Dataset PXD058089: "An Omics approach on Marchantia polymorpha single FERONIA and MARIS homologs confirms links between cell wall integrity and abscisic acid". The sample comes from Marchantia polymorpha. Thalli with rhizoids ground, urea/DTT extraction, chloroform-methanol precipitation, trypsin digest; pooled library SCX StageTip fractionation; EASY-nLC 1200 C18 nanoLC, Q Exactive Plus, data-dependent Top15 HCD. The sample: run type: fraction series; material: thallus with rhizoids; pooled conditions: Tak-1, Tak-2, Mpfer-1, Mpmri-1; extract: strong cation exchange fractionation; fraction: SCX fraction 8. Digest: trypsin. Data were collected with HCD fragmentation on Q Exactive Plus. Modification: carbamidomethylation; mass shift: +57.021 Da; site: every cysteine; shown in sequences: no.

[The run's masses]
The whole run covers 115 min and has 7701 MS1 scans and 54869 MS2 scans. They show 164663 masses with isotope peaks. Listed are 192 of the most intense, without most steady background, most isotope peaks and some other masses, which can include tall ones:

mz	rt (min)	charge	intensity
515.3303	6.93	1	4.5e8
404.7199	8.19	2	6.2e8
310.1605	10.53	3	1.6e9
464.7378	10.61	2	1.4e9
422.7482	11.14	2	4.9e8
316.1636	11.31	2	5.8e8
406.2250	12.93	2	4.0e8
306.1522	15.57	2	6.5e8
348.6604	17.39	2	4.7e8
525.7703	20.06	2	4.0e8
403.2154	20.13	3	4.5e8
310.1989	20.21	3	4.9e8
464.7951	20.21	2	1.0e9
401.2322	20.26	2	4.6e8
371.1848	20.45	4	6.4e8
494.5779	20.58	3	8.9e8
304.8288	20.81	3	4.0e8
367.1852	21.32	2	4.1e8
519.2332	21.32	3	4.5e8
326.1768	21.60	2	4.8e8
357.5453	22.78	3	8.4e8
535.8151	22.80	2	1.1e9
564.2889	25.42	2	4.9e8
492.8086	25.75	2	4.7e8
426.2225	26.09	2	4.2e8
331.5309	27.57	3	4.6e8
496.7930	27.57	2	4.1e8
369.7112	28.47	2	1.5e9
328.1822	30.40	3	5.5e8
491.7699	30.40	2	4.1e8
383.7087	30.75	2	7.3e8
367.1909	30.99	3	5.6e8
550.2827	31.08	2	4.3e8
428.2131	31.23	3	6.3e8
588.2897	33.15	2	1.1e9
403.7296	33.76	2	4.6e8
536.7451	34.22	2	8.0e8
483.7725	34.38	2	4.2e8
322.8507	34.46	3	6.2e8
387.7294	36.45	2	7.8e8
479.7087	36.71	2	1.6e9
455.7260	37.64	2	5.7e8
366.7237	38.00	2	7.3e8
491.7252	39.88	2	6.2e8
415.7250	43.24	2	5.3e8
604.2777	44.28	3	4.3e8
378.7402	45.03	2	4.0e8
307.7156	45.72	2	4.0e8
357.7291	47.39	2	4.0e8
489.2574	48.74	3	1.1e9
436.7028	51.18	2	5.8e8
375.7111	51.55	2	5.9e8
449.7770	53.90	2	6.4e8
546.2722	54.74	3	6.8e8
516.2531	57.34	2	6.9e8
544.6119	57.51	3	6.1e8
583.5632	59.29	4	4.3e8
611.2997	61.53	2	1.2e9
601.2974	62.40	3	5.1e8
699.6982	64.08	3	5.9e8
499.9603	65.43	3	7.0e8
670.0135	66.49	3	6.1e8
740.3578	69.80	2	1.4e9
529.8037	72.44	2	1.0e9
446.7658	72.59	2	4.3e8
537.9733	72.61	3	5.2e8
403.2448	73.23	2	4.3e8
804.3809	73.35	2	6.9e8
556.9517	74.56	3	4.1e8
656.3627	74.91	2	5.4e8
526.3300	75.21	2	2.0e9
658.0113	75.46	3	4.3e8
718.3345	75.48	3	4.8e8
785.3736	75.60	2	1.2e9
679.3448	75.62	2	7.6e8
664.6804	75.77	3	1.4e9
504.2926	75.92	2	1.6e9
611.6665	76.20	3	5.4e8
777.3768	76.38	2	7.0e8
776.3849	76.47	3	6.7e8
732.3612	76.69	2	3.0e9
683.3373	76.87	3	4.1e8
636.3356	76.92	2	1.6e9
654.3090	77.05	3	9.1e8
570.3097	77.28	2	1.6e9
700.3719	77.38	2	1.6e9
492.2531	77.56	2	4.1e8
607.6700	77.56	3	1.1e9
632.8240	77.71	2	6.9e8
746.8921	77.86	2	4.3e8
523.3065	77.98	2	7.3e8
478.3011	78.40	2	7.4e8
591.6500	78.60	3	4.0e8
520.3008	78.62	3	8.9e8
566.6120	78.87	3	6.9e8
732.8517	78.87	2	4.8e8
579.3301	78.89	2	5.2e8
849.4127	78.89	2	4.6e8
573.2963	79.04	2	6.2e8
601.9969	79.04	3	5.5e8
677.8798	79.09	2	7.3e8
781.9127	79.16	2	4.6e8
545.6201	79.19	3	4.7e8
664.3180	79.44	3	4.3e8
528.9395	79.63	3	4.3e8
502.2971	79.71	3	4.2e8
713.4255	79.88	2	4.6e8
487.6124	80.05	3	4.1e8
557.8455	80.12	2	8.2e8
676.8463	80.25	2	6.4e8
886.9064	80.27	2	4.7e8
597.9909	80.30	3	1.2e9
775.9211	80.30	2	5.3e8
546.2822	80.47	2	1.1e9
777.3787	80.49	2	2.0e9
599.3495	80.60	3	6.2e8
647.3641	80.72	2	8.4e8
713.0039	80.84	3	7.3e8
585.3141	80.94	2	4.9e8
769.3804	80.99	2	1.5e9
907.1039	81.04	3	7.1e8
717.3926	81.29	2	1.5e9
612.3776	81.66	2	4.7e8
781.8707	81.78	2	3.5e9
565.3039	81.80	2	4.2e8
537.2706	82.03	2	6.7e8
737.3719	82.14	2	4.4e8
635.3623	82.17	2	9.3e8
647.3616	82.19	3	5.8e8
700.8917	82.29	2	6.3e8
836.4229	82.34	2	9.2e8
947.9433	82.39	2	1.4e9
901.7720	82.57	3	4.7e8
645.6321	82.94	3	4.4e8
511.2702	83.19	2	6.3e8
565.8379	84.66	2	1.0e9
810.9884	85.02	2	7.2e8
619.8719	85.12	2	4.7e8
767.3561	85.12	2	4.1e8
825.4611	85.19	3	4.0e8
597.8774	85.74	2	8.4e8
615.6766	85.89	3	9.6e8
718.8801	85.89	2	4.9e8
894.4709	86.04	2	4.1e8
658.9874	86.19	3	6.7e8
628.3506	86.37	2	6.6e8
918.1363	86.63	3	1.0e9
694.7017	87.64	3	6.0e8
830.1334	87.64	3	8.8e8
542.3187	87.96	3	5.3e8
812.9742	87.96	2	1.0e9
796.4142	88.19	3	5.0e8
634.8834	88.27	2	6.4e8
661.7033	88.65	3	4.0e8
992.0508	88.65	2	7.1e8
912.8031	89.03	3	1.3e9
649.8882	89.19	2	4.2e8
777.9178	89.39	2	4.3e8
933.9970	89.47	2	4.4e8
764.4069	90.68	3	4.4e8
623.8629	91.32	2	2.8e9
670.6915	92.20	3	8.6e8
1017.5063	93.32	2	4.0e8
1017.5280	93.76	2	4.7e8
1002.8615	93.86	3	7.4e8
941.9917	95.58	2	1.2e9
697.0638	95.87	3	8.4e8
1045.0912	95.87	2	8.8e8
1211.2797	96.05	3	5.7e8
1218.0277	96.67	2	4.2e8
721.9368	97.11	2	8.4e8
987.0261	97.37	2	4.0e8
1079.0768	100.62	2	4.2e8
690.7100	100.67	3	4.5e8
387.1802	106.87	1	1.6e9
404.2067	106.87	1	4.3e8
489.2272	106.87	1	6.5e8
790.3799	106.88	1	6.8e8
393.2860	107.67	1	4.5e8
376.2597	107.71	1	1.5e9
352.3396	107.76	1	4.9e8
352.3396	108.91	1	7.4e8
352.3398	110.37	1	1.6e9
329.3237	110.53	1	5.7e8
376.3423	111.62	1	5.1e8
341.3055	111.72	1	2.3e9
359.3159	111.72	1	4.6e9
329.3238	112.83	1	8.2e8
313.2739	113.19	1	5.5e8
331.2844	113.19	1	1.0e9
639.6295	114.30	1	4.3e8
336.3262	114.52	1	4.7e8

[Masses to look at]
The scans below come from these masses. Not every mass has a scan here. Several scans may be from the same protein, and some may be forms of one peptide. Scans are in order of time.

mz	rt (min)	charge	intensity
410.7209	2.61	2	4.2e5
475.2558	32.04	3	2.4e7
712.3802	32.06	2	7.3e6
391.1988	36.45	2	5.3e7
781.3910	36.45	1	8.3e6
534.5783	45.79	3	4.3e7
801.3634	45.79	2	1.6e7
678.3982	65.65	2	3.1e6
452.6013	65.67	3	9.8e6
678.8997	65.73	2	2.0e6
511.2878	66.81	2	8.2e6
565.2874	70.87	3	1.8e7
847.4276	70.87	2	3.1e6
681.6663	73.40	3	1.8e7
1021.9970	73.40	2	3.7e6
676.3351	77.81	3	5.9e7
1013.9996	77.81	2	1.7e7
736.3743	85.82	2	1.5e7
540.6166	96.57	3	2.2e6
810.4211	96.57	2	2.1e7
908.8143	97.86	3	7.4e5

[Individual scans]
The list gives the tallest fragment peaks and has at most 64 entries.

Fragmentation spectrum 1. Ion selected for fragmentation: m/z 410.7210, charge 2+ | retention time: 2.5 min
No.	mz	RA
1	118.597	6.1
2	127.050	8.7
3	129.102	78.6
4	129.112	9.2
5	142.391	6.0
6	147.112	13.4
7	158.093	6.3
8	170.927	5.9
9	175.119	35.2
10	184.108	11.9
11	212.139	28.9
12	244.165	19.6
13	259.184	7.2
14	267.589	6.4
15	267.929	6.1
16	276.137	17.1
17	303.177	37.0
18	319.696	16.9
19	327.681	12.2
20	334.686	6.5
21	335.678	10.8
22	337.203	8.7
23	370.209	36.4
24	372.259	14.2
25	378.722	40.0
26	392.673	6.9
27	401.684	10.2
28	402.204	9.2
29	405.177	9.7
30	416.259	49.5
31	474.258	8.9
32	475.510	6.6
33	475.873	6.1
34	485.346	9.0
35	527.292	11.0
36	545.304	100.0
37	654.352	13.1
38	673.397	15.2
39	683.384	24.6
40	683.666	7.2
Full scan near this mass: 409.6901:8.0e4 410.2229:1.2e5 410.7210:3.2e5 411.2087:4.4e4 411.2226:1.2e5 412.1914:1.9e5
Shortlist:
1. M(ox)KELGAR (confidence 99%)
From: Uncharacterized protein (AXG93_1658s1030, A0A176WNS5)
Fragment ions:
| m/z | ion |
|---|---|
| 129.112 | imm R |
| 158.093 | y1-NH3 |
| 175.119 | y1 |
| 212.139 | b2-CH4SO |
| 276.137 | b2 |
| 303.177 | y3 |
| 337.203 | y6++ |
| 378.722 | precursor-CH4SO++ |
| 402.204 | precursor-NH3++ |
| 405.177 | b3 |
| 416.259 | y4 |
| 527.292 | y5-H2O |
| 545.304 | y5 |
| 673.397 | y6 |

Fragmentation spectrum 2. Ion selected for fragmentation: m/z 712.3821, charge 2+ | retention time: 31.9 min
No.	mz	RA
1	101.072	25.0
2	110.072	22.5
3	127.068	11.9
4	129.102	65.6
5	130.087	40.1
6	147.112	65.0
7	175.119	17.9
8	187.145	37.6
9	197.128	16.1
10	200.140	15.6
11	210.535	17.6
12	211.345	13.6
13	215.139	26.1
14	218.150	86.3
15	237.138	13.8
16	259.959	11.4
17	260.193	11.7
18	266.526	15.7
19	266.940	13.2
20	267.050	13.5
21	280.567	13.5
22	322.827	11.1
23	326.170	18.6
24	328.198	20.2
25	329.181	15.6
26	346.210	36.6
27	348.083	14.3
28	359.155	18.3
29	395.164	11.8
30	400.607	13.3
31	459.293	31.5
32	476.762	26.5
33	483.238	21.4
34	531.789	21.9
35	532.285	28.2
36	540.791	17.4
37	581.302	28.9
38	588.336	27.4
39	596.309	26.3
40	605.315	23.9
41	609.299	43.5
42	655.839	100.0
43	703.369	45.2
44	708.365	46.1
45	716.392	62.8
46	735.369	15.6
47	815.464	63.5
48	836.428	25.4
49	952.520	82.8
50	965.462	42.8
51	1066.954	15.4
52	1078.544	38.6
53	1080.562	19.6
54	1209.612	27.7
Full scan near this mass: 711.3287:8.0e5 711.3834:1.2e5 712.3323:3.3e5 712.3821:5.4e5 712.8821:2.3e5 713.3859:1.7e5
Shortlist:
1. ITEQHVQELQAK (confidence 99%)
From: Uncharacterized protein (Mp_3g21250, A0AAF6B364)
Fragment ions:
| m/z | ion |
|---|---|
| 101.072 | imm Q |
| 110.072 | imm H |
| 129.102 | y1-H2O |
| 130.087 | y1-NH3 |
| 147.112 | y1 |
| 187.145 | a2 |
| 197.128 | b2-H2O |
| 200.140 | y2-H2O |
| 215.139 | b2 |
| 218.150 | y2 |
| 326.170 | b3-H2O |
| 328.198 | y3-H2O |
| 329.181 | y3-NH3 |
| 346.210 | y3 |
| 359.155 | TEQ internal |
| 395.164 | EQH internal |
| 459.293 | y4 |
| 476.762 | y8++ |
| 483.238 | b8++ |
| 531.789 | y9-H2O++ |
| 532.285 | y9-NH3++ |
| 540.791 | y9++ |
| 581.302 | a5 |
| 588.336 | y5 |
| 596.309 | y10-H2O++ |
| 605.315 | y10++ |
| 609.299 | b5 |
| 655.839 | y11++ |
| 703.369 | precursor-H2O++ |
| 708.365 | b6 |
| 716.392 | y6 |
| 815.464 | y7 |
| 836.428 | b7 |
| 952.520 | y8 |
| 965.462 | b8 |
| 1078.544 | b9 |
| 1080.562 | y9 |
| 1209.612 | y10 |

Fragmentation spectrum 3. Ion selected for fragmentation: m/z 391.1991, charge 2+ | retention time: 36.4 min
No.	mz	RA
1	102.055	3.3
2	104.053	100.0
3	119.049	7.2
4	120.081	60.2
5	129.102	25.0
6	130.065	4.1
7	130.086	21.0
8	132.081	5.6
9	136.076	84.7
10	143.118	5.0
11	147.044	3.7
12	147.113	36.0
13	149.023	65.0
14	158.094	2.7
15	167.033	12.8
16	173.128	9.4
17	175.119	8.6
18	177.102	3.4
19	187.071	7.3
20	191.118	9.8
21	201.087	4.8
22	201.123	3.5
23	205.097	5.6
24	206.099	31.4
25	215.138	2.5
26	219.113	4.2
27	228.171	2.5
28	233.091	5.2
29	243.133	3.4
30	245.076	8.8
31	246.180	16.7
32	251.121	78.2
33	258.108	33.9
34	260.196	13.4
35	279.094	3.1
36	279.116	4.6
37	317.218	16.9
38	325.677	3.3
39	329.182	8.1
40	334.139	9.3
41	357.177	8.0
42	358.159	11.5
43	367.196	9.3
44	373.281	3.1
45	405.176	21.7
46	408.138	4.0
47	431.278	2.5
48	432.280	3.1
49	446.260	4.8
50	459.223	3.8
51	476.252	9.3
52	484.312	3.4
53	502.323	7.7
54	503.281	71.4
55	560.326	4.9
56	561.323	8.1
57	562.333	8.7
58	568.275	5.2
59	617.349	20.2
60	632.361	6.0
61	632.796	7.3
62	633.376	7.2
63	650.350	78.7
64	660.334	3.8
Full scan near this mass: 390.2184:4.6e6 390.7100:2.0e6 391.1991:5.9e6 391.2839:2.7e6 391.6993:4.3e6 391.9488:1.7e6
Shortlist:
1. MFGEAVK (confidence 99%)
From: Uncharacterized protein (Mp_3g21250, A0AAF6B364)
Fragment ions:
| m/z | ion |
|---|---|
| 102.055 | imm E |
| 104.053 | imm M |
| 120.081 | imm F |
| 129.102 | y1-H2O |
| 130.086 | y1-NH3 |
| 147.113 | y1 |
| 177.102 | FG-CO internal |
| 187.071 | GE internal |
| 201.087 | EA internal |
| 205.097 | FG internal |
| 228.171 | y2-H2O |
| 246.180 | y2 |
| 251.121 | a2 |
| 258.108 | GEA internal |
| 279.116 | b2 |
| 317.218 | y3 |
| 325.677 | y6++ |
| 334.139 | FGE internal |
| 357.177 | GEAV internal |
| 405.176 | FGEA internal |
| 446.260 | y4 |
| 503.281 | y5 |
| 650.350 | y6 |

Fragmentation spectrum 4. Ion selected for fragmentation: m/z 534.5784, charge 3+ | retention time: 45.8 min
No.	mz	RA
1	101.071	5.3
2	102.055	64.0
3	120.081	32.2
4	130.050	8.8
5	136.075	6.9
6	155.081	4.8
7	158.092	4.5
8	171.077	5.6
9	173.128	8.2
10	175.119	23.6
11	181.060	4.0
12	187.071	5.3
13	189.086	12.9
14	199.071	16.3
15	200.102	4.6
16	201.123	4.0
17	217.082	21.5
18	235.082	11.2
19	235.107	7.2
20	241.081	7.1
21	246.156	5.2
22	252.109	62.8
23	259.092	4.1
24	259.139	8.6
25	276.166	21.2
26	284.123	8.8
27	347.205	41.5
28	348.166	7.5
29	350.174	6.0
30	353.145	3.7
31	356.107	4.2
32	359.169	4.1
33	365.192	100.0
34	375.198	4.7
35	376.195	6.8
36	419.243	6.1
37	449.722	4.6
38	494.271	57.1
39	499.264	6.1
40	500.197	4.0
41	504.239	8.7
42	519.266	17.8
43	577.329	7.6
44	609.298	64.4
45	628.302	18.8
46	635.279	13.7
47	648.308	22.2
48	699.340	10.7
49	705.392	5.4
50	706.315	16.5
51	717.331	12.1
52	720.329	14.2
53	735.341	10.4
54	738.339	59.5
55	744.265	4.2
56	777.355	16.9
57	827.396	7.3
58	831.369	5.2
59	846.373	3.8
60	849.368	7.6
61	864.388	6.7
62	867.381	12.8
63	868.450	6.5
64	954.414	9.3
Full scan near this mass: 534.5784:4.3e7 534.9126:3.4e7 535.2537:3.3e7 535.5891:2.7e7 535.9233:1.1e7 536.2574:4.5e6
Shortlist:
1. NHLPGESEEDFATR (confidence 99%)
From: Uncharacterized protein (Mp_3g21250, A0AAF6B364)
Fragment ions:
| m/z | ion |
|---|---|
| 102.055 | imm E |
| 120.081 | imm F |
| 155.081 | PG internal |
| 158.092 | y1-NH3 |
| 175.119 | y1 |
| 187.071 | GE internal |
| 189.086 | ES-CO internal |
| 199.071 | ES-H2O internal |
| 217.082 | ES internal |
| 235.082 | b2-NH3 |
| 241.081 | EE-H2O internal |
| 252.109 | b2 |
| 259.092 | EE internal |
| 259.139 | y2-NH3 |
| 276.166 | y2 |
| 284.123 | PGE internal |
| 347.205 | y3 |
| 348.166 | b3-NH3 |
| 359.169 | b7-H2O++ |
| 365.192 | b3 |
| 494.271 | y4 |
| 500.197 | PGESE internal |
| 519.266 | b5 |
| 609.298 | y5 |
| 648.308 | b6 |
| 717.331 | b7-H2O |
| 720.329 | y6-H2O |
| 735.341 | b7 |
| 738.339 | y6 |
| 846.373 | b8-H2O |
| 849.368 | y7-H2O |
| 864.388 | b8 |
| 867.381 | y7 |
| 954.414 | y8 |
Likely co-fragmented peptide: ARAEAEAQAAMEEAR (3+, m/z 535.26): y2 246.156, y3 375.198, b5 499.264, y4 504.239, b6 628.302, y5 635.279, b7 699.340, y6 706.315, y7 777.355, b8 827.396

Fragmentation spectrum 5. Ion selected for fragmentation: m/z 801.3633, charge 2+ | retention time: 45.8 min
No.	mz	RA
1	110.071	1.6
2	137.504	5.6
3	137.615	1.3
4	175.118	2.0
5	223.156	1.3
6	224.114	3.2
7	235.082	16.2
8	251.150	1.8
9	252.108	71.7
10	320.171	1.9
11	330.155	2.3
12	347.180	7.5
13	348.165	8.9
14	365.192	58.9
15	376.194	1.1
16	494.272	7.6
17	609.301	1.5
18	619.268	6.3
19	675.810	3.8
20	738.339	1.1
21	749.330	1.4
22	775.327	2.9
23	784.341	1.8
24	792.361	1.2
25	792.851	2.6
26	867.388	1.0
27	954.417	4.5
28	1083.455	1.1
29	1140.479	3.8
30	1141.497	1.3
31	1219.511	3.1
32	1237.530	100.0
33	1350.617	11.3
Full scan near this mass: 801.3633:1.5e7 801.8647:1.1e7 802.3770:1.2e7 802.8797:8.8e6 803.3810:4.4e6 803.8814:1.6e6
Same neutral mass as scan 4, at another charge and at about the same time. Recurring here: that scan's b2, b3, y1, y4, y5, y6, y7 and y8.
Shortlist:
1. NHLPGESEEDFATR (confidence 99%)
From: Uncharacterized protein (Mp_3g21250, A0AAF6B364)
Fragment ions:
| m/z | ion |
|---|---|
| 110.071 | imm H |
| 175.118 | y1 |
| 223.156 | HL-CO internal |
| 224.114 | a2 |
| 235.082 | b2-NH3 |
| 251.150 | HL internal |
| 252.108 | b2 |
| 347.180 | b3-H2O |
| 348.165 | b3-NH3 |
| 365.192 | b3 |
| 494.272 | y4 |
| 609.301 | y5 |
| 619.268 | y11++ |
| 675.810 | y12++ |
| 738.339 | y6 |
| 792.361 | precursor-H2O++ |
| 792.851 | precursor-NH3++ |
| 867.388 | y7 |
| 954.417 | y8 |
| 1083.455 | y9 |
| 1140.479 | y10 |
| 1219.511 | y11-H2O |
| 1237.530 | y11 |
| 1350.617 | y12 |

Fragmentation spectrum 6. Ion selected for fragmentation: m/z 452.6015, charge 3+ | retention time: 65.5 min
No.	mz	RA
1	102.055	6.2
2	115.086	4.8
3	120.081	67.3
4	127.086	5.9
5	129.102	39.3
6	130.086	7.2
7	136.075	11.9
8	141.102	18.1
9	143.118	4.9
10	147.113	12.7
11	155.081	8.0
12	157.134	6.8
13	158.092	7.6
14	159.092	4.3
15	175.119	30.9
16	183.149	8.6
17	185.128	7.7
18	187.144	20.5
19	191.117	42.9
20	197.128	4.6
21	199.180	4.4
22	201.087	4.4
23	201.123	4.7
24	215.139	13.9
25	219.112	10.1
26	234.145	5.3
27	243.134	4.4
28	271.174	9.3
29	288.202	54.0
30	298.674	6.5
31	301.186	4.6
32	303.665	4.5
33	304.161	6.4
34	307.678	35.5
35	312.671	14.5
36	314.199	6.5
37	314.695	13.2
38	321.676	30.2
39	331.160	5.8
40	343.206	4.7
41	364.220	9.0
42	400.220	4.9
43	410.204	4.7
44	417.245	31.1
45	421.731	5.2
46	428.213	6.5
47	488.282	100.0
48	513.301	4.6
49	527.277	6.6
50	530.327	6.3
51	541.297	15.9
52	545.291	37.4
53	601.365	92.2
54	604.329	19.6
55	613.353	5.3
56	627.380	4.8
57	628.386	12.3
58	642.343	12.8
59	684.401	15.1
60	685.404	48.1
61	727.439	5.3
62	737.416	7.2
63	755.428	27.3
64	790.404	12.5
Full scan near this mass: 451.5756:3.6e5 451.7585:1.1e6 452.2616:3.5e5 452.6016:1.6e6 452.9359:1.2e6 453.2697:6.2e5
Shortlist:
1. TLKDSPIIAEIR (confidence 99%)
From: Uncharacterized protein (Mp_3g21250, A0AAF6B364)
Fragment ions:
| m/z | ion |
|---|---|
| 102.055 | imm E |
| 157.134 | IA-CO internal |
| 158.092 | y1-NH3 |
| 175.119 | y1 |
| 185.128 | IA internal |
| 187.144 | a2 |
| 197.128 | b2-H2O |
| 201.087 | AE internal |
| 215.139 | b2 |
| 243.134 | EI internal |
| 271.174 | y2-NH3 |
| 288.202 | y2 |
| 301.186 | y5++ |
| 312.671 | b6-H2O++ |
| 321.676 | b6++ |
| 331.160 | KDS internal |
| 400.220 | y3-NH3 |
| 417.245 | y3 |
| 428.213 | KDSP internal |
| 488.282 | y4 |
| 527.277 | b5-H2O |
| 545.291 | b5 |
| 601.365 | y5 |
| 642.343 | b6 |
| 737.416 | b7-H2O |
| 755.428 | b7 |

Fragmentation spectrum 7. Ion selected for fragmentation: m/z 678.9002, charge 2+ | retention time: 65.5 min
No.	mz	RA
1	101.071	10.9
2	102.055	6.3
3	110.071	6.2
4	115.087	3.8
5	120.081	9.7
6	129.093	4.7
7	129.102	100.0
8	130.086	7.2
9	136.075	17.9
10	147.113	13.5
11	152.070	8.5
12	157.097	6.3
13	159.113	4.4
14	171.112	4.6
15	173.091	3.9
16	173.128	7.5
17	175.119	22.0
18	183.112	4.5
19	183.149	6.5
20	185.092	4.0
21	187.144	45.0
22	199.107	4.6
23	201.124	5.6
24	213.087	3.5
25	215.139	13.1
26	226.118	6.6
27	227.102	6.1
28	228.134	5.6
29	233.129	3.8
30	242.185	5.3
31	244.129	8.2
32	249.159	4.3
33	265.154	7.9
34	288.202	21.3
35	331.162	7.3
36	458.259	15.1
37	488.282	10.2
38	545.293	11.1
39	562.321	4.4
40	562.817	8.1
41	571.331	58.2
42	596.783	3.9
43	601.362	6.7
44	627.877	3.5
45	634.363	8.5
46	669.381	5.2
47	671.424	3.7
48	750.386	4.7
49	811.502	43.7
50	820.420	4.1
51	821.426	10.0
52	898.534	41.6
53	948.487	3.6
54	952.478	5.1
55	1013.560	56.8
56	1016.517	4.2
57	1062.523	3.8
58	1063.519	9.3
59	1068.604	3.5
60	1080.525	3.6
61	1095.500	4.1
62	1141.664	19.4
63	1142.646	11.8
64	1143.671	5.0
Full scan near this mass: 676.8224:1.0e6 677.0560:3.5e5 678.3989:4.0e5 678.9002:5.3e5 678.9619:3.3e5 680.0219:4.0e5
Shortlist:
1. TLKDSPIIAEIR via the M+1 peak (confidence 99%)
From: Uncharacterized protein (Mp_3g21250, A0AAF6B364)
Fragment ions:
| m/z | ion |
|---|---|
| 102.055 | imm E |
| 157.097 | SP-CO internal |
| 175.119 | y1 |
| 185.092 | SP internal |
| 187.144 | a2 |
| 215.139 | b2 |
| 242.185 | LK internal |
| 244.129 | KD internal |
| 288.202 | y2 |
| 331.162 | KDS internal |
| 458.259 | b4 |
| 488.282 | y4 |
| 545.293 | b5 |
| 562.321 | y10-H2O++ |
| 562.817 | y10-NH3++ |
| 571.331 | y10++ |
| 601.362 | y5 |
| 627.877 | y11++ |
| 811.502 | y7 |
| 898.534 | y8 |
| 1013.560 | y9 |
| 1141.664 | y10 |

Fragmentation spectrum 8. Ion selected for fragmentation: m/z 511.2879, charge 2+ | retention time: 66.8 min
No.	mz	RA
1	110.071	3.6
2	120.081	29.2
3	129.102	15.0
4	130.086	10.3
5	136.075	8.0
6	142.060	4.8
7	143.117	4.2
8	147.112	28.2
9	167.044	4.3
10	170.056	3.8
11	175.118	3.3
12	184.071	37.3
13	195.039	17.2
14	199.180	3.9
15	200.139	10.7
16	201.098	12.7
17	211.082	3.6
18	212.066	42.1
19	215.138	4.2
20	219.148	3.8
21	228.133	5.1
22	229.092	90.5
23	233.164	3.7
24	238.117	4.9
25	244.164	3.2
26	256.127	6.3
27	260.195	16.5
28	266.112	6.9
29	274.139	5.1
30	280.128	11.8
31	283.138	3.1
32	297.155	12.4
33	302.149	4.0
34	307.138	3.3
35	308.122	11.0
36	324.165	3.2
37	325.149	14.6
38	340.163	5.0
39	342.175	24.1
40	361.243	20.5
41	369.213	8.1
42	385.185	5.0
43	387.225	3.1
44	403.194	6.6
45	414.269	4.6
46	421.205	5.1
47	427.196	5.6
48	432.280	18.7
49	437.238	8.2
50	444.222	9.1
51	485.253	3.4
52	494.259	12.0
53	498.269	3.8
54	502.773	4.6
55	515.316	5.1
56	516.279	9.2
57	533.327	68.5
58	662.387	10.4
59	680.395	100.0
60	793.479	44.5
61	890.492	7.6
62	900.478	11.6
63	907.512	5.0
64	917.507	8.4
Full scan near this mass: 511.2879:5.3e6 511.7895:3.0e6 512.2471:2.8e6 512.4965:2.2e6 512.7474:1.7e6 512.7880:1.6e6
Shortlist:
1. NNLFTATLK (confidence 99%)
From: Germin-like protein (AXG93_2175s1920, A0A176W6C2)
Fragment ions:
| m/z | ion |
|---|---|
| 120.081 | imm F |
| 129.102 | y1-H2O |
| 130.086 | y1-NH3 |
| 147.112 | y1 |
| 200.139 | NL-CO internal |
| 201.098 | a2 |
| 211.082 | b2-H2O |
| 212.066 | b2-NH3 |
| 215.138 | TL internal |
| 228.133 | NL internal |
| 229.092 | b2 |
| 256.127 | TAT-H2O internal |
| 260.195 | y2 |
| 274.139 | TAT internal |
| 324.165 | b3-H2O |
| 325.149 | b3-NH3 |
| 342.175 | b3 |
| 361.243 | y3 |
| 387.225 | TATL internal |
| 414.269 | y4-H2O |
| 421.205 | FTAT internal |
| 432.280 | y4 |
| 502.773 | precursor-NH3++ |
| 515.316 | y5-H2O |
| 533.327 | y5 |
| 662.387 | y6-H2O |
| 680.395 | y6 |
| 793.479 | y7 |
| 890.492 | y8-NH3 |

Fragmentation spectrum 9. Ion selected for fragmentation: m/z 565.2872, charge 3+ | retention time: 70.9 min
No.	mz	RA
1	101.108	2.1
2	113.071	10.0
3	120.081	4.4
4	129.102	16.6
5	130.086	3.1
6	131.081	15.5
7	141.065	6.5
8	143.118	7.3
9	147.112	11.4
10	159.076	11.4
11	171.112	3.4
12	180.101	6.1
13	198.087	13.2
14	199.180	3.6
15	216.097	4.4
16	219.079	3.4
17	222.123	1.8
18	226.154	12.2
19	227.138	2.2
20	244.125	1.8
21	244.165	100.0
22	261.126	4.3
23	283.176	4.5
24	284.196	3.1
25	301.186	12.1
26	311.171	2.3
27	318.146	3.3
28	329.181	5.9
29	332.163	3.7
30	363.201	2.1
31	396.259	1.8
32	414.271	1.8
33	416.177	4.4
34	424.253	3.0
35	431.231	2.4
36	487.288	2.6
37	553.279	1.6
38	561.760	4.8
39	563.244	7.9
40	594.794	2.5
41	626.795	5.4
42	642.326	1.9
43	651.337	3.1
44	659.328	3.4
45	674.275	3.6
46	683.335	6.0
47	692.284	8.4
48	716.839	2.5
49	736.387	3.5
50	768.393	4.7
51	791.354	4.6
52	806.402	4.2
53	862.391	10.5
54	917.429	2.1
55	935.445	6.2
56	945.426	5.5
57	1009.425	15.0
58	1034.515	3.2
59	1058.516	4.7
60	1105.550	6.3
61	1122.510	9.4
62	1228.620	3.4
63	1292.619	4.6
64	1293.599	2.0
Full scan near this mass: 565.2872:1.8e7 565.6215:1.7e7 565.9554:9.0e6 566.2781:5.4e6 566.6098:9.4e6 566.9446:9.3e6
Shortlist:
1. GTGLIM(ox)AVEFGDKDPK (confidence 99%)
From: Uncharacterized protein (Mp_3g21250, A0AAF6B364)
Fragment ions:
| m/z | ion |
|---|---|
| 101.108 | imm K |
| 120.081 | imm F |
| 129.102 | y1-H2O |
| 130.086 | y1-NH3 |
| 131.081 | a2 |
| 141.065 | b2-H2O |
| 143.118 | GL-CO internal |
| 147.112 | y1 |
| 159.076 | b2 |
| 171.112 | GL internal |
| 180.101 | y3++ |
| 198.087 | b3-H2O |
| 216.097 | b3 |
| 219.079 | M(ox)A internal |
| 226.154 | y2-H2O |
| 227.138 | y2-NH3 |
| 244.165 | y2 |
| 261.126 | IM(ox) internal |
| 284.196 | GLI internal |
| 301.186 | a4 |
| 311.171 | b4-H2O |
| 318.146 | M(ox)AV internal |
| 329.181 | b4 |
| 332.163 | IM(ox)A internal |
| 416.177 | GDKD internal |
| 424.253 | b5-H2O |
| 431.231 | GLIM(ox) internal |
| 487.288 | y4 |
| 553.279 | y10++ |
| 594.794 | y11-CH4SO++ |
| 626.795 | y11++ |
| 642.326 | b7-H2O |
| 651.337 | y12-CH4SO++ |
| 659.328 | y6 |
| 683.335 | y12++ |
| 716.839 | b14-H2O++ |
| 736.387 | y14-CH4SO++ |
| 768.393 | y14++ |
| 806.402 | y7 |
| 917.429 | y8-H2O |
| 935.445 | y8 |
| 1034.515 | y9 |
| 1105.550 | y10 |

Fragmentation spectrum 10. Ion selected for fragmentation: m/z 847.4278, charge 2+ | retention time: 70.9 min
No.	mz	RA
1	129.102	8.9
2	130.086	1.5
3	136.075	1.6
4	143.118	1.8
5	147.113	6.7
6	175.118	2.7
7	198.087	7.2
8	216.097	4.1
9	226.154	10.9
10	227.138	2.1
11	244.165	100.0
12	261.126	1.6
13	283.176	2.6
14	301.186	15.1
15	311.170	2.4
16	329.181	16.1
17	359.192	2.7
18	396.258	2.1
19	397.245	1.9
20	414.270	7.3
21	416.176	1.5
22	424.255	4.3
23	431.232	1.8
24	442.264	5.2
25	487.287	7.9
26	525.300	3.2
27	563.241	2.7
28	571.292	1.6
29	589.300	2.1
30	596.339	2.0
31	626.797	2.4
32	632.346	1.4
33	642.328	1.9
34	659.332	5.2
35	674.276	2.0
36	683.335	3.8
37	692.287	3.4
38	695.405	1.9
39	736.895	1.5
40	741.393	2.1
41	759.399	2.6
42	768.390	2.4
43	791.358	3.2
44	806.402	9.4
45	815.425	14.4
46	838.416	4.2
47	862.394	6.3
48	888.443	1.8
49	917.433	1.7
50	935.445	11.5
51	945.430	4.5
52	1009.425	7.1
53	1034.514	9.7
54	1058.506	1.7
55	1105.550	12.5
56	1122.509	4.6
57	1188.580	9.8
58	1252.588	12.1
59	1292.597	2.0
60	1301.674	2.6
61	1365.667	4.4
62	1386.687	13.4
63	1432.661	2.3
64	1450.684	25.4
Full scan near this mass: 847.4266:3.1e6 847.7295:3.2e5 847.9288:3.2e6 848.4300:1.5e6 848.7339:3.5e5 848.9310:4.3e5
The same neutral mass as scan 9, in a different charge state and at about the same time. Shared peaks include that scan's y6, y7, y8, y9, y10, y11++, y12++ and y14++.
Shortlist:
1. GTGLIM(ox)AVEFGDKDPK (confidence 99%)
From: Uncharacterized protein (Mp_3g21250, A0AAF6B364)
Fragment ions:
| m/z | ion |
|---|---|
| 129.102 | y1-H2O |
| 130.086 | y1-NH3 |
| 147.113 | y1 |
| 198.087 | b3-H2O |
| 216.097 | b3 |
| 226.154 | y2-H2O |
| 227.138 | y2-NH3 |
| 244.165 | y2 |
| 261.126 | IM(ox) internal |
| 301.186 | a4 |
| 311.170 | b4-H2O |
| 329.181 | b4 |
| 359.192 | y3 |
| 414.270 | a5 |
| 416.176 | GDKD internal |
| 424.255 | b5-H2O |
| 431.232 | GLIM(ox) internal |
| 442.264 | b5 |
| 487.287 | y4 |
| 525.300 | b6-CH4SO |
| 571.292 | b6-H2O |
| 589.300 | b6 |
| 596.339 | b7-CH4SO |
| 626.797 | y11++ |
| 642.328 | b7-H2O |
| 659.332 | y6 |
| 683.335 | y12++ |
| 695.405 | b8-CH4SO |
| 741.393 | b8-H2O |
| 759.399 | b8 |
| 768.390 | y14++ |
| 806.402 | y7 |
| 815.425 | precursor-CH4SO++ |
| 838.416 | precursor-H2O++ |
| 888.443 | b9 |
| 917.433 | y8-H2O |
| 935.445 | y8 |
| 1034.514 | y9 |
| 1105.550 | y10 |
| 1188.580 | y11-CH4SO |
| 1252.588 | y11 |
| 1301.674 | y12-CH4SO |
| 1365.667 | y12 |
| 1386.687 | b14-CH4SO |
| 1432.661 | b14-H2O |
| 1450.684 | b14 |

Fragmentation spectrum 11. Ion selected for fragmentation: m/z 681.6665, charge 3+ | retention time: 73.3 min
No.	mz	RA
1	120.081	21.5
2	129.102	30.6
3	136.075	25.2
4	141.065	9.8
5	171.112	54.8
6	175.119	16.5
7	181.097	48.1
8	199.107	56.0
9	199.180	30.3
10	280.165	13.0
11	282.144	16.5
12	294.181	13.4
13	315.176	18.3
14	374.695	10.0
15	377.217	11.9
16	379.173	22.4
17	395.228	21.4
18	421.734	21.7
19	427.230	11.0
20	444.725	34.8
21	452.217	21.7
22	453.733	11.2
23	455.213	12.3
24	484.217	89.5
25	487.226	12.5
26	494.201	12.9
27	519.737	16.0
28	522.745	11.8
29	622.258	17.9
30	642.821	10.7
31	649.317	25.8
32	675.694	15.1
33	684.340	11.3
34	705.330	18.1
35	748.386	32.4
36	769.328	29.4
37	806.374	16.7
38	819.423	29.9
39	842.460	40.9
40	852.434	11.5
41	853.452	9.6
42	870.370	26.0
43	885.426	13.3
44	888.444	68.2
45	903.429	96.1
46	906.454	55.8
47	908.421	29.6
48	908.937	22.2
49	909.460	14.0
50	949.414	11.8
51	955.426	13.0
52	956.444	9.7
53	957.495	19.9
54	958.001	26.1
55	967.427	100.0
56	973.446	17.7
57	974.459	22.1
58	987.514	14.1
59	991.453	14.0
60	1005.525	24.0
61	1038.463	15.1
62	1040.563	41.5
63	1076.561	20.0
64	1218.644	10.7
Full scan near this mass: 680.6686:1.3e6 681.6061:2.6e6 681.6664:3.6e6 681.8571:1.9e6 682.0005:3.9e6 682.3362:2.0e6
Shortlist:
1. KIDEYVASVAPTFQDGM(ox)R (confidence 99%)
From: Uncharacterized protein (Mp_3g21250, A0AAF6B364)
Fragment ions:
| m/z | ion |
|---|---|
| 120.081 | imm F |
| 136.075 | imm Y |
| 171.112 | VA internal |
| 175.119 | y1 |
| 181.097 | PT-H2O internal |
| 199.107 | PT internal |
| 315.176 | y3-CH4SO |
| 374.695 | b6++ |
| 379.173 | y3 |
| 444.725 | b8-H2O++ |
| 452.217 | y8-CH4SO++ |
| 453.733 | b8++ |
| 484.217 | y8++ |
| 494.201 | y4 |
| 519.737 | y9++ |
| 622.258 | y5 |
| 649.317 | b5 |
| 705.330 | y6-CH4SO |
| 748.386 | b6 |
| 769.328 | y6 |
| 806.374 | y7-CH4SO |
| 819.423 | b7 |
| 870.370 | y7 |
| 888.444 | b8-H2O |
| 903.429 | y8-CH4SO |
| 906.454 | b8 |
| 949.414 | y8-H2O |
| 967.427 | y8 |
| 987.514 | b9-H2O |
| 1005.525 | b9 |
| 1038.463 | y9 |
| 1076.561 | b10 |

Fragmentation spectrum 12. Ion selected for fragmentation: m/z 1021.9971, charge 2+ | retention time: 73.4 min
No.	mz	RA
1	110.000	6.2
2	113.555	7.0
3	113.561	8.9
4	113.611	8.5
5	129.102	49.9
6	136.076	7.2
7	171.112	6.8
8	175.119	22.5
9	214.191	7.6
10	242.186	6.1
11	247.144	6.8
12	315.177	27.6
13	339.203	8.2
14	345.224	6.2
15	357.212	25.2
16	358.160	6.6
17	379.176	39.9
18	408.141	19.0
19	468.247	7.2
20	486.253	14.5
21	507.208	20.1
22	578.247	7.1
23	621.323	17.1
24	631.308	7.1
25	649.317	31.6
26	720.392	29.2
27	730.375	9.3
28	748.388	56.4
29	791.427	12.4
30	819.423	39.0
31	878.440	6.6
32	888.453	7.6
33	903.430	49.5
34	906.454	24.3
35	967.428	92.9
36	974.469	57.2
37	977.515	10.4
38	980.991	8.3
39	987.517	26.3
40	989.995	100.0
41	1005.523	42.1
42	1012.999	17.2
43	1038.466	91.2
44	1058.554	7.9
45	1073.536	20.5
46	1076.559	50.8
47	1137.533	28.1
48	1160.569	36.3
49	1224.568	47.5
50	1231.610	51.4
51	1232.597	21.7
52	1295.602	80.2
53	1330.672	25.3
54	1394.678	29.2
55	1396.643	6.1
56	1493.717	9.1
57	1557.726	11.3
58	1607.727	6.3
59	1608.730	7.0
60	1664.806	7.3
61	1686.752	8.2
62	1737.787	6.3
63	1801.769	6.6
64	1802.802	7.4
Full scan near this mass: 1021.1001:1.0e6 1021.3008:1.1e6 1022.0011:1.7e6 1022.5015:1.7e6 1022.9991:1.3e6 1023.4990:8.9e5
Same neutral mass as scan 11, at another charge and at about the same time. The peaks in common include that scan's b7, b8, b9, b10, y1, y3, y8 and y9.
Shortlist:
1. KIDEYVASVAPTFQDGM(ox)R (confidence 99%)
From: Uncharacterized protein (Mp_3g21250, A0AAF6B364)
Fragment ions:
| m/z | ion |
|---|---|
| 136.076 | imm Y |
| 171.112 | VA internal |
| 175.119 | y1 |
| 214.191 | a2 |
| 242.186 | b2 |
| 315.177 | y3-CH4SO |
| 339.203 | b3-H2O |
| 357.212 | b3 |
| 358.160 | IDE internal |
| 379.176 | y3 |
| 408.141 | DEY internal |
| 468.247 | b4-H2O |
| 486.253 | b4 |
| 507.208 | DEYV internal |
| 621.323 | a5 |
| 631.308 | b5-H2O |
| 649.317 | b5 |
| 720.392 | a6 |
| 730.375 | b6-H2O |
| 748.388 | b6 |
| 791.427 | a7 |
| 819.423 | b7 |
| 903.430 | y8-CH4SO |
| 906.454 | b8 |
| 967.428 | y8 |
| 974.469 | y9-CH4SO |
| 987.517 | b9-H2O |
| 989.995 | precursor-CH4SO++ |
| 1005.523 | b9 |
| 1038.466 | y9 |
| 1058.554 | b10-H2O |
| 1073.536 | y10-CH4SO |
| 1076.559 | b10 |
| 1137.533 | y10 |
| 1160.569 | y11-CH4SO |
| 1224.568 | y11 |
| 1231.610 | y12-CH4SO |
| 1295.602 | y12 |
| 1330.672 | y13-CH4SO |
| 1394.678 | y13 |
| 1557.726 | y14 |
| 1664.806 | b15 |

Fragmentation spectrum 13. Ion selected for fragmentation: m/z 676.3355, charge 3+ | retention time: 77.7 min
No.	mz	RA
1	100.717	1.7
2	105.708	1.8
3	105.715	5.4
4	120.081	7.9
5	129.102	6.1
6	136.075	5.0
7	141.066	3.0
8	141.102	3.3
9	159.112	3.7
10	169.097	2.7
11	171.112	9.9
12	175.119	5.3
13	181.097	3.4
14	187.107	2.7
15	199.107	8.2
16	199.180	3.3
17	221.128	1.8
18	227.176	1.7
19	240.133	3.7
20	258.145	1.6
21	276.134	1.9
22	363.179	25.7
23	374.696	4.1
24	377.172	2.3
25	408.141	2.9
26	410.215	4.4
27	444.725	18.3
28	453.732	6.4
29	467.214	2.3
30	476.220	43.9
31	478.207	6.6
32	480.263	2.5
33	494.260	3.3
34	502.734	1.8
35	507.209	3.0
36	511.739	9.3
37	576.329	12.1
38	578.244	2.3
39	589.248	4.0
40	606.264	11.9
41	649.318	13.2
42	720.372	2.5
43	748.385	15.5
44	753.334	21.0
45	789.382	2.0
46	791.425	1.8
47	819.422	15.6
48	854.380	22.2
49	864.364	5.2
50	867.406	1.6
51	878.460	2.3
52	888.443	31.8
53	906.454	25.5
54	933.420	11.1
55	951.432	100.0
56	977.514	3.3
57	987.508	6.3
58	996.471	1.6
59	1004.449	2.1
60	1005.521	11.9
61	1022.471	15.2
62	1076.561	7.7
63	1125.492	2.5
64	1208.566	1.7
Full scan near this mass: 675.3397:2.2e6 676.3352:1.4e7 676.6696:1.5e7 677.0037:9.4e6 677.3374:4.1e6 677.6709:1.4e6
Relative to scan 11, this peptide measures about 15.99 Da lighter. Shared peaks include that scan's b6, b6++, b7, b8, b8++, b9, b10 and y1. Moved by the same mass: scan 11's y3 to 363.179, y4 to 478.207, y5 to 606.264, y6 to 753.334, y7 to 854.380.
Shortlist:
1. KIDEYVASVAPTFQDGMR (confidence 99%)
From: Uncharacterized protein (Mp_3g21250, A0AAF6B364)
Fragment ions:
| m/z | ion |
|---|---|
| 120.081 | imm F |
| 136.075 | imm Y |
| 141.102 | AP-CO internal |
| 159.112 | SV-CO internal |
| 169.097 | AP internal |
| 171.112 | VA internal |
| 175.119 | y1 |
| 181.097 | PT-H2O internal |
| 187.107 | SV internal |
| 199.107 | PT internal |
| 240.133 | VAS-H2O internal |
| 258.145 | VAS internal |
| 276.134 | FQ internal |
| 363.179 | y3 |
| 374.696 | b6++ |
| 377.172 | y6++ |
| 408.141 | DEY internal |
| 410.215 | b7++ |
| 444.725 | b8-H2O++ |
| 453.732 | b8++ |
| 467.214 | y8-H2O++ |
| 476.220 | y8++ |
| 478.207 | y4 |
| 494.260 | b9-H2O++ |
| 502.734 | y9-H2O++ |
| 507.209 | DEYV internal |
| 511.739 | y9++ |
| 606.264 | y5 |
| 649.318 | b5 |
| 748.385 | b6 |
| 753.334 | y6 |
| 791.425 | a7 |
| 819.422 | b7 |
| 854.380 | y7 |
| 878.460 | a8 |
| 888.443 | b8-H2O |
| 906.454 | b8 |
| 933.420 | y8-H2O |
| 951.432 | y8 |
| 987.508 | b9-H2O |
| 1005.521 | b9 |
| 1022.471 | y9 |
| 1076.561 | b10 |
| 1208.566 | y11 |

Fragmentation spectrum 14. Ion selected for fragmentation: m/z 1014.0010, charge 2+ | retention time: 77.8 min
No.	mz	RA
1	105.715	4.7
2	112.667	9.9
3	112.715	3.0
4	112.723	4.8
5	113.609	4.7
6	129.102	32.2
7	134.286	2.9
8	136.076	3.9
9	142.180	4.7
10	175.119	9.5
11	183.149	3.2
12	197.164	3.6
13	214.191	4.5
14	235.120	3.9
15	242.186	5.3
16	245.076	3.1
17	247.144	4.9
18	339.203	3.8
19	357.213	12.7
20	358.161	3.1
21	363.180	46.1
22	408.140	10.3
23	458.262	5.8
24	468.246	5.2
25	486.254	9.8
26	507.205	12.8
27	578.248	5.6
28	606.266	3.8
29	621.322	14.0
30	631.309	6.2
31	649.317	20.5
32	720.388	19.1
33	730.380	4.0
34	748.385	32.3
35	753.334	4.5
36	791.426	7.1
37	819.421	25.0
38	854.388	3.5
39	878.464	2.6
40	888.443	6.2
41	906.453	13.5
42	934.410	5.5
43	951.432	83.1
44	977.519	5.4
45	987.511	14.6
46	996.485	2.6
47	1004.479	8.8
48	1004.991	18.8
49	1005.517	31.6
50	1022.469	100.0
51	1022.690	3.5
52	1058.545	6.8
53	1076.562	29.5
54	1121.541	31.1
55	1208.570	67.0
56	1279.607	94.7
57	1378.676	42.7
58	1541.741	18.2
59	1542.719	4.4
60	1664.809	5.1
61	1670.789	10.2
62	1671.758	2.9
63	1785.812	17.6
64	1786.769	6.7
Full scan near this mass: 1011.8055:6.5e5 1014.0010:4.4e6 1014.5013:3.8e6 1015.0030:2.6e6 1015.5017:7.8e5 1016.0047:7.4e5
Same neutral mass as scan 13, in a different charge state and at about the same time. Recurring here: that scan's y1, y3, y5, y6, y7, y8, y9 and y11.
Shortlist:
1. KIDEYVASVAPTFQDGMR (confidence 99%)
From: Uncharacterized protein (Mp_3g21250, A0AAF6B364)
Fragment ions:
| m/z | ion |
|---|---|
| 136.076 | imm Y |
| 175.119 | y1 |
| 214.191 | a2 |
| 242.186 | b2 |
| 245.076 | DE internal |
| 339.203 | b3-H2O |
| 357.213 | b3 |
| 358.161 | IDE internal |
| 363.180 | y3 |
| 408.140 | DEY internal |
| 458.262 | a4 |
| 468.246 | b4-H2O |
| 486.254 | b4 |
| 507.205 | DEYV internal |
| 606.266 | y5 |
| 621.322 | a5 |
| 631.309 | b5-H2O |
| 649.317 | b5 |
| 720.388 | a6 |
| 730.380 | b6-H2O |
| 748.385 | b6 |
| 753.334 | y6 |
| 791.426 | a7 |
| 819.421 | b7 |
| 854.388 | y7 |
| 878.464 | a8 |
| 888.443 | b8-H2O |
| 906.453 | b8 |
| 934.410 | y8-NH3 |
| 951.432 | y8 |
| 987.511 | b9-H2O |
| 1004.991 | precursor-H2O++ |
| 1005.517 | b9 |
| 1022.469 | y9 |
| 1058.545 | b10-H2O |
| 1076.562 | b10 |
| 1121.541 | y10 |
| 1208.570 | y11 |
| 1279.607 | y12 |
| 1378.676 | y13 |
| 1541.741 | y14 |
| 1664.809 | b15 |
| 1670.789 | y15 |
| 1785.812 | y16 |

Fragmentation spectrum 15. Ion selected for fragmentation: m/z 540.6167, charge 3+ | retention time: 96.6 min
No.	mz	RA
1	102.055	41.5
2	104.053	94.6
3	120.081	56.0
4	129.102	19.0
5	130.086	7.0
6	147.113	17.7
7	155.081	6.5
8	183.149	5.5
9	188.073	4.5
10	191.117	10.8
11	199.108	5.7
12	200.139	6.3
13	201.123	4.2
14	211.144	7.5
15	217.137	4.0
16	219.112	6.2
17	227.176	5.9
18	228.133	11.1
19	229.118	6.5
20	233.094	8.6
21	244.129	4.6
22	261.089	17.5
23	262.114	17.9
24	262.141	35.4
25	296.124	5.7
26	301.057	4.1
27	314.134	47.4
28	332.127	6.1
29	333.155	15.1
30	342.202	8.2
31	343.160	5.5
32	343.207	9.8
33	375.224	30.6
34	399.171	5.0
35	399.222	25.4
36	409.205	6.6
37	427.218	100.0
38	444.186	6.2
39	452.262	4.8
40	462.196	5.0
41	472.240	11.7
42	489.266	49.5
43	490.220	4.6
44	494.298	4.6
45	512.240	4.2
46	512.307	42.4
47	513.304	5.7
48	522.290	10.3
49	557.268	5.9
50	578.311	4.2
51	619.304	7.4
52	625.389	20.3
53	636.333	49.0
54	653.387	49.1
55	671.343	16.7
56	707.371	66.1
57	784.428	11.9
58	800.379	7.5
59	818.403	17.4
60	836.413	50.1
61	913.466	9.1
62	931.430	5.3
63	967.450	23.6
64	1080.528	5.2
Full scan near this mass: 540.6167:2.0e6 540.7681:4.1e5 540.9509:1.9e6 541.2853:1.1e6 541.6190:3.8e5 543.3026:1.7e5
Shortlist:
1. IPTDILMEAFNLDK (confidence 99%)
From: Germin-like protein (AXG93_2175s1920, A0A176W6C2)
Fragment ions:
| m/z | ion |
|---|---|
| 102.055 | imm E |
| 104.053 | imm M |
| 120.081 | imm F |
| 129.102 | y1-H2O |
| 130.086 | y1-NH3 |
| 147.113 | y1 |
| 183.149 | a2 |
| 191.117 | AF-CO internal |
| 199.108 | PT internal |
| 200.139 | NL-CO internal |
| 201.123 | DI-CO internal |
| 211.144 | b2 |
| 219.112 | AF internal |
| 227.176 | IL internal |
| 228.133 | NL internal |
| 229.118 | DI internal |
| 233.094 | ME-CO internal |
| 244.129 | y2-H2O |
| 261.089 | ME internal |
| 262.141 | y2 |
| 296.124 | PTD-H2O internal |
| 314.134 | PTD internal |
| 332.127 | MEA internal |
| 333.155 | AFN internal |
| 342.202 | DIL internal |
| 343.160 | NLD internal |
| 375.224 | y3 |
| 399.222 | a4 |
| 409.205 | b4-H2O |
| 427.218 | b4 |
| 462.196 | EAFN internal |
| 472.240 | y4-NH3 |
| 489.266 | y4 |
| 522.290 | b5-H2O |
| 619.304 | y5-NH3 |
| 625.389 | a6 |
| 636.333 | y5 |
| 653.387 | b6 |
| 671.343 | PTDILM internal |
| 707.371 | y6 |
| 784.428 | b7 |
| 818.403 | y7-H2O |
| 836.413 | y7 |
| 913.466 | b8 |
| 967.450 | y8 |
| 1080.528 | y9 |

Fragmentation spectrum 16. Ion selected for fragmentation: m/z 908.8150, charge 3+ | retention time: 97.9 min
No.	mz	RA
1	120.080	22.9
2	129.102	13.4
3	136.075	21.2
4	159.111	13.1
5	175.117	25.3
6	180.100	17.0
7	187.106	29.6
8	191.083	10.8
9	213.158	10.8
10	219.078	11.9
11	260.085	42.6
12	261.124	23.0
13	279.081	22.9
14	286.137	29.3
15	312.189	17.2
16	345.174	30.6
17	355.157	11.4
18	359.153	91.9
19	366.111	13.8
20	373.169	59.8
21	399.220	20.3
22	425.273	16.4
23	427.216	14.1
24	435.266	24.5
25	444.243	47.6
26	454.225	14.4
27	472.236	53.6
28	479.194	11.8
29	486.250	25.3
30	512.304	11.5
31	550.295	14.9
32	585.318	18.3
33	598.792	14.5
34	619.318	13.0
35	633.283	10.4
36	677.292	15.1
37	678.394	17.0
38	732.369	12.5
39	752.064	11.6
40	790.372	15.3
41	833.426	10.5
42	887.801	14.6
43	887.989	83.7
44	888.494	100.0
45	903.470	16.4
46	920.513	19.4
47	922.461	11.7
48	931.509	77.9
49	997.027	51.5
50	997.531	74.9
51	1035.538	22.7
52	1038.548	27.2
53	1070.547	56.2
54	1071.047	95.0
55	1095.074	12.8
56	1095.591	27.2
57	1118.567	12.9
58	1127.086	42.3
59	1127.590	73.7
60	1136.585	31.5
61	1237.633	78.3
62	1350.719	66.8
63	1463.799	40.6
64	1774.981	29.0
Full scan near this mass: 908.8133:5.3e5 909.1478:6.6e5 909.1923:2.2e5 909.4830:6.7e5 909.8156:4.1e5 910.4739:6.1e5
Shortlist:
1. VSGDIIM(ox)MSPTLIITTDELKDFIR (confidence 90%)
2. VSGDIIMM(ox)SPTLIITTDELKDFIR (confidence 5%)
The peaks do not settle the modification site.
From: Uncharacterized protein (Mp_3g21250, A0AAF6B364)
Fragment ions (top candidate):
| m/z | ion |
|---|---|
| 120.080 | imm F |
| 159.111 | a2 |
| 175.117 | y1 |
| 187.106 | b2 |
| 191.083 | MS-CO internal |
| 219.078 | MS internal |
| 260.085 | SGD internal |
| 261.124 | IM(ox) internal |
| 279.081 | M(ox)M internal |
| 286.137 | GDI internal |
| 312.189 | PTL internal |
| 359.153 | b4 |
| 366.111 | M(ox)MS internal |
| 373.169 | SGDI internal |
| 399.220 | GDII internal |
| 425.273 | PTLI internal |
| 435.266 | y3 |
| 444.243 | a5 |
| 454.225 | b5-H2O |
| 472.236 | b5 |
| 479.194 | IM(ox)MS internal |
| 486.250 | DELK internal |
| 550.295 | y4 |
| 585.318 | b6 |
| 619.318 | y10++ |
| 678.394 | y5 |
| 887.989 | y15++ |
| 888.494 | y15++ iso1 |
| 920.513 | y7 |
| 931.509 | y16++ |
| 997.027 | y17++ |
| 997.531 | y17++ iso1 |
| 1035.538 | y8 |
| 1038.548 | y18-CH4SO++ |
| 1070.547 | y18++ |
| 1071.047 | y18++ iso1 |
| 1118.567 | y9-H2O |
| 1127.086 | y19++ |
| 1127.590 | y19++ iso1 |
| 1136.585 | y9 |
| 1237.633 | y10 |
| 1350.719 | y11 |
| 1463.799 | y12 |
| 1774.981 | y15 |

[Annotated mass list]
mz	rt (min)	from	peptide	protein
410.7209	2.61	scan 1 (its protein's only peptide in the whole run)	M(ox)KELGAR	Uncharacterized protein (A0A176WNS5) (rests on one peptide)
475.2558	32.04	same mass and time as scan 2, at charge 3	ITEQHVQELQAK	Uncharacterized protein (A0AAF6B364)
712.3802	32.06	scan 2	ITEQHVQELQAK	Uncharacterized protein (A0AAF6B364)
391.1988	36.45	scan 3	MFGEAVK	Uncharacterized protein (A0AAF6B364)
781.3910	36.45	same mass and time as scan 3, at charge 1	MFGEAVK	Uncharacterized protein (A0AAF6B364)
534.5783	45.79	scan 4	NHLPGESEEDFATR	Uncharacterized protein (A0AAF6B364)
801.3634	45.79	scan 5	NHLPGESEEDFATR	Uncharacterized protein (A0AAF6B364)
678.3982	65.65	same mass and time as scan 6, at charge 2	TLKDSPIIAEIR	Uncharacterized protein (A0AAF6B364)
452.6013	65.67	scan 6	TLKDSPIIAEIR	Uncharacterized protein (A0AAF6B364)
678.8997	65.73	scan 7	TLKDSPIIAEIR via the M+1 peak	Uncharacterized protein (A0AAF6B364)
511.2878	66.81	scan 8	NNLFTATLK	Germin-like protein (A0A176W6C2)
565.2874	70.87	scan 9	GTGLIM(ox)AVEFGDKDPK	Uncharacterized protein (A0AAF6B364)
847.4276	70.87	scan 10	GTGLIM(ox)AVEFGDKDPK	Uncharacterized protein (A0AAF6B364)
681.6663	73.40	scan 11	KIDEYVASVAPTFQDGM(ox)R	Uncharacterized protein (A0AAF6B364)
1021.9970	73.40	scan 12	KIDEYVASVAPTFQDGM(ox)R	Uncharacterized protein (A0AAF6B364)
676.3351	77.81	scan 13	KIDEYVASVAPTFQDGMR	Uncharacterized protein (A0AAF6B364)
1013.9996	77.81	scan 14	KIDEYVASVAPTFQDGMR	Uncharacterized protein (A0AAF6B364)
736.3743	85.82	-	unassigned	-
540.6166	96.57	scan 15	IPTDILMEAFNLDK	Germin-like protein (A0A176W6C2)
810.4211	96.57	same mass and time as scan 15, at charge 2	IPTDILMEAFNLDK	Germin-like protein (A0A176W6C2)
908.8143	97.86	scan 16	VSGDIIM(ox)MSPTLIITTDELKDFIR (site uncertain)	Uncharacterized protein (A0AAF6B364)

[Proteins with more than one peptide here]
- Scans 2, 3, 4, 5, 6, 7, 9, 10, 11, 12, 13, 14 and 16: 7 peptides of Uncharacterized protein (Mp_3g21250, A0AAF6B364). These scans cover residues 260-273, 417-462 and 488-530 of its 531 residues.
- Scans 8 and 15: 2 peptides of Germin-like protein (AXG93_2175s1920, A0A176W6C2). These scans cover residues 118-126 and 177-190 of its 248 residues.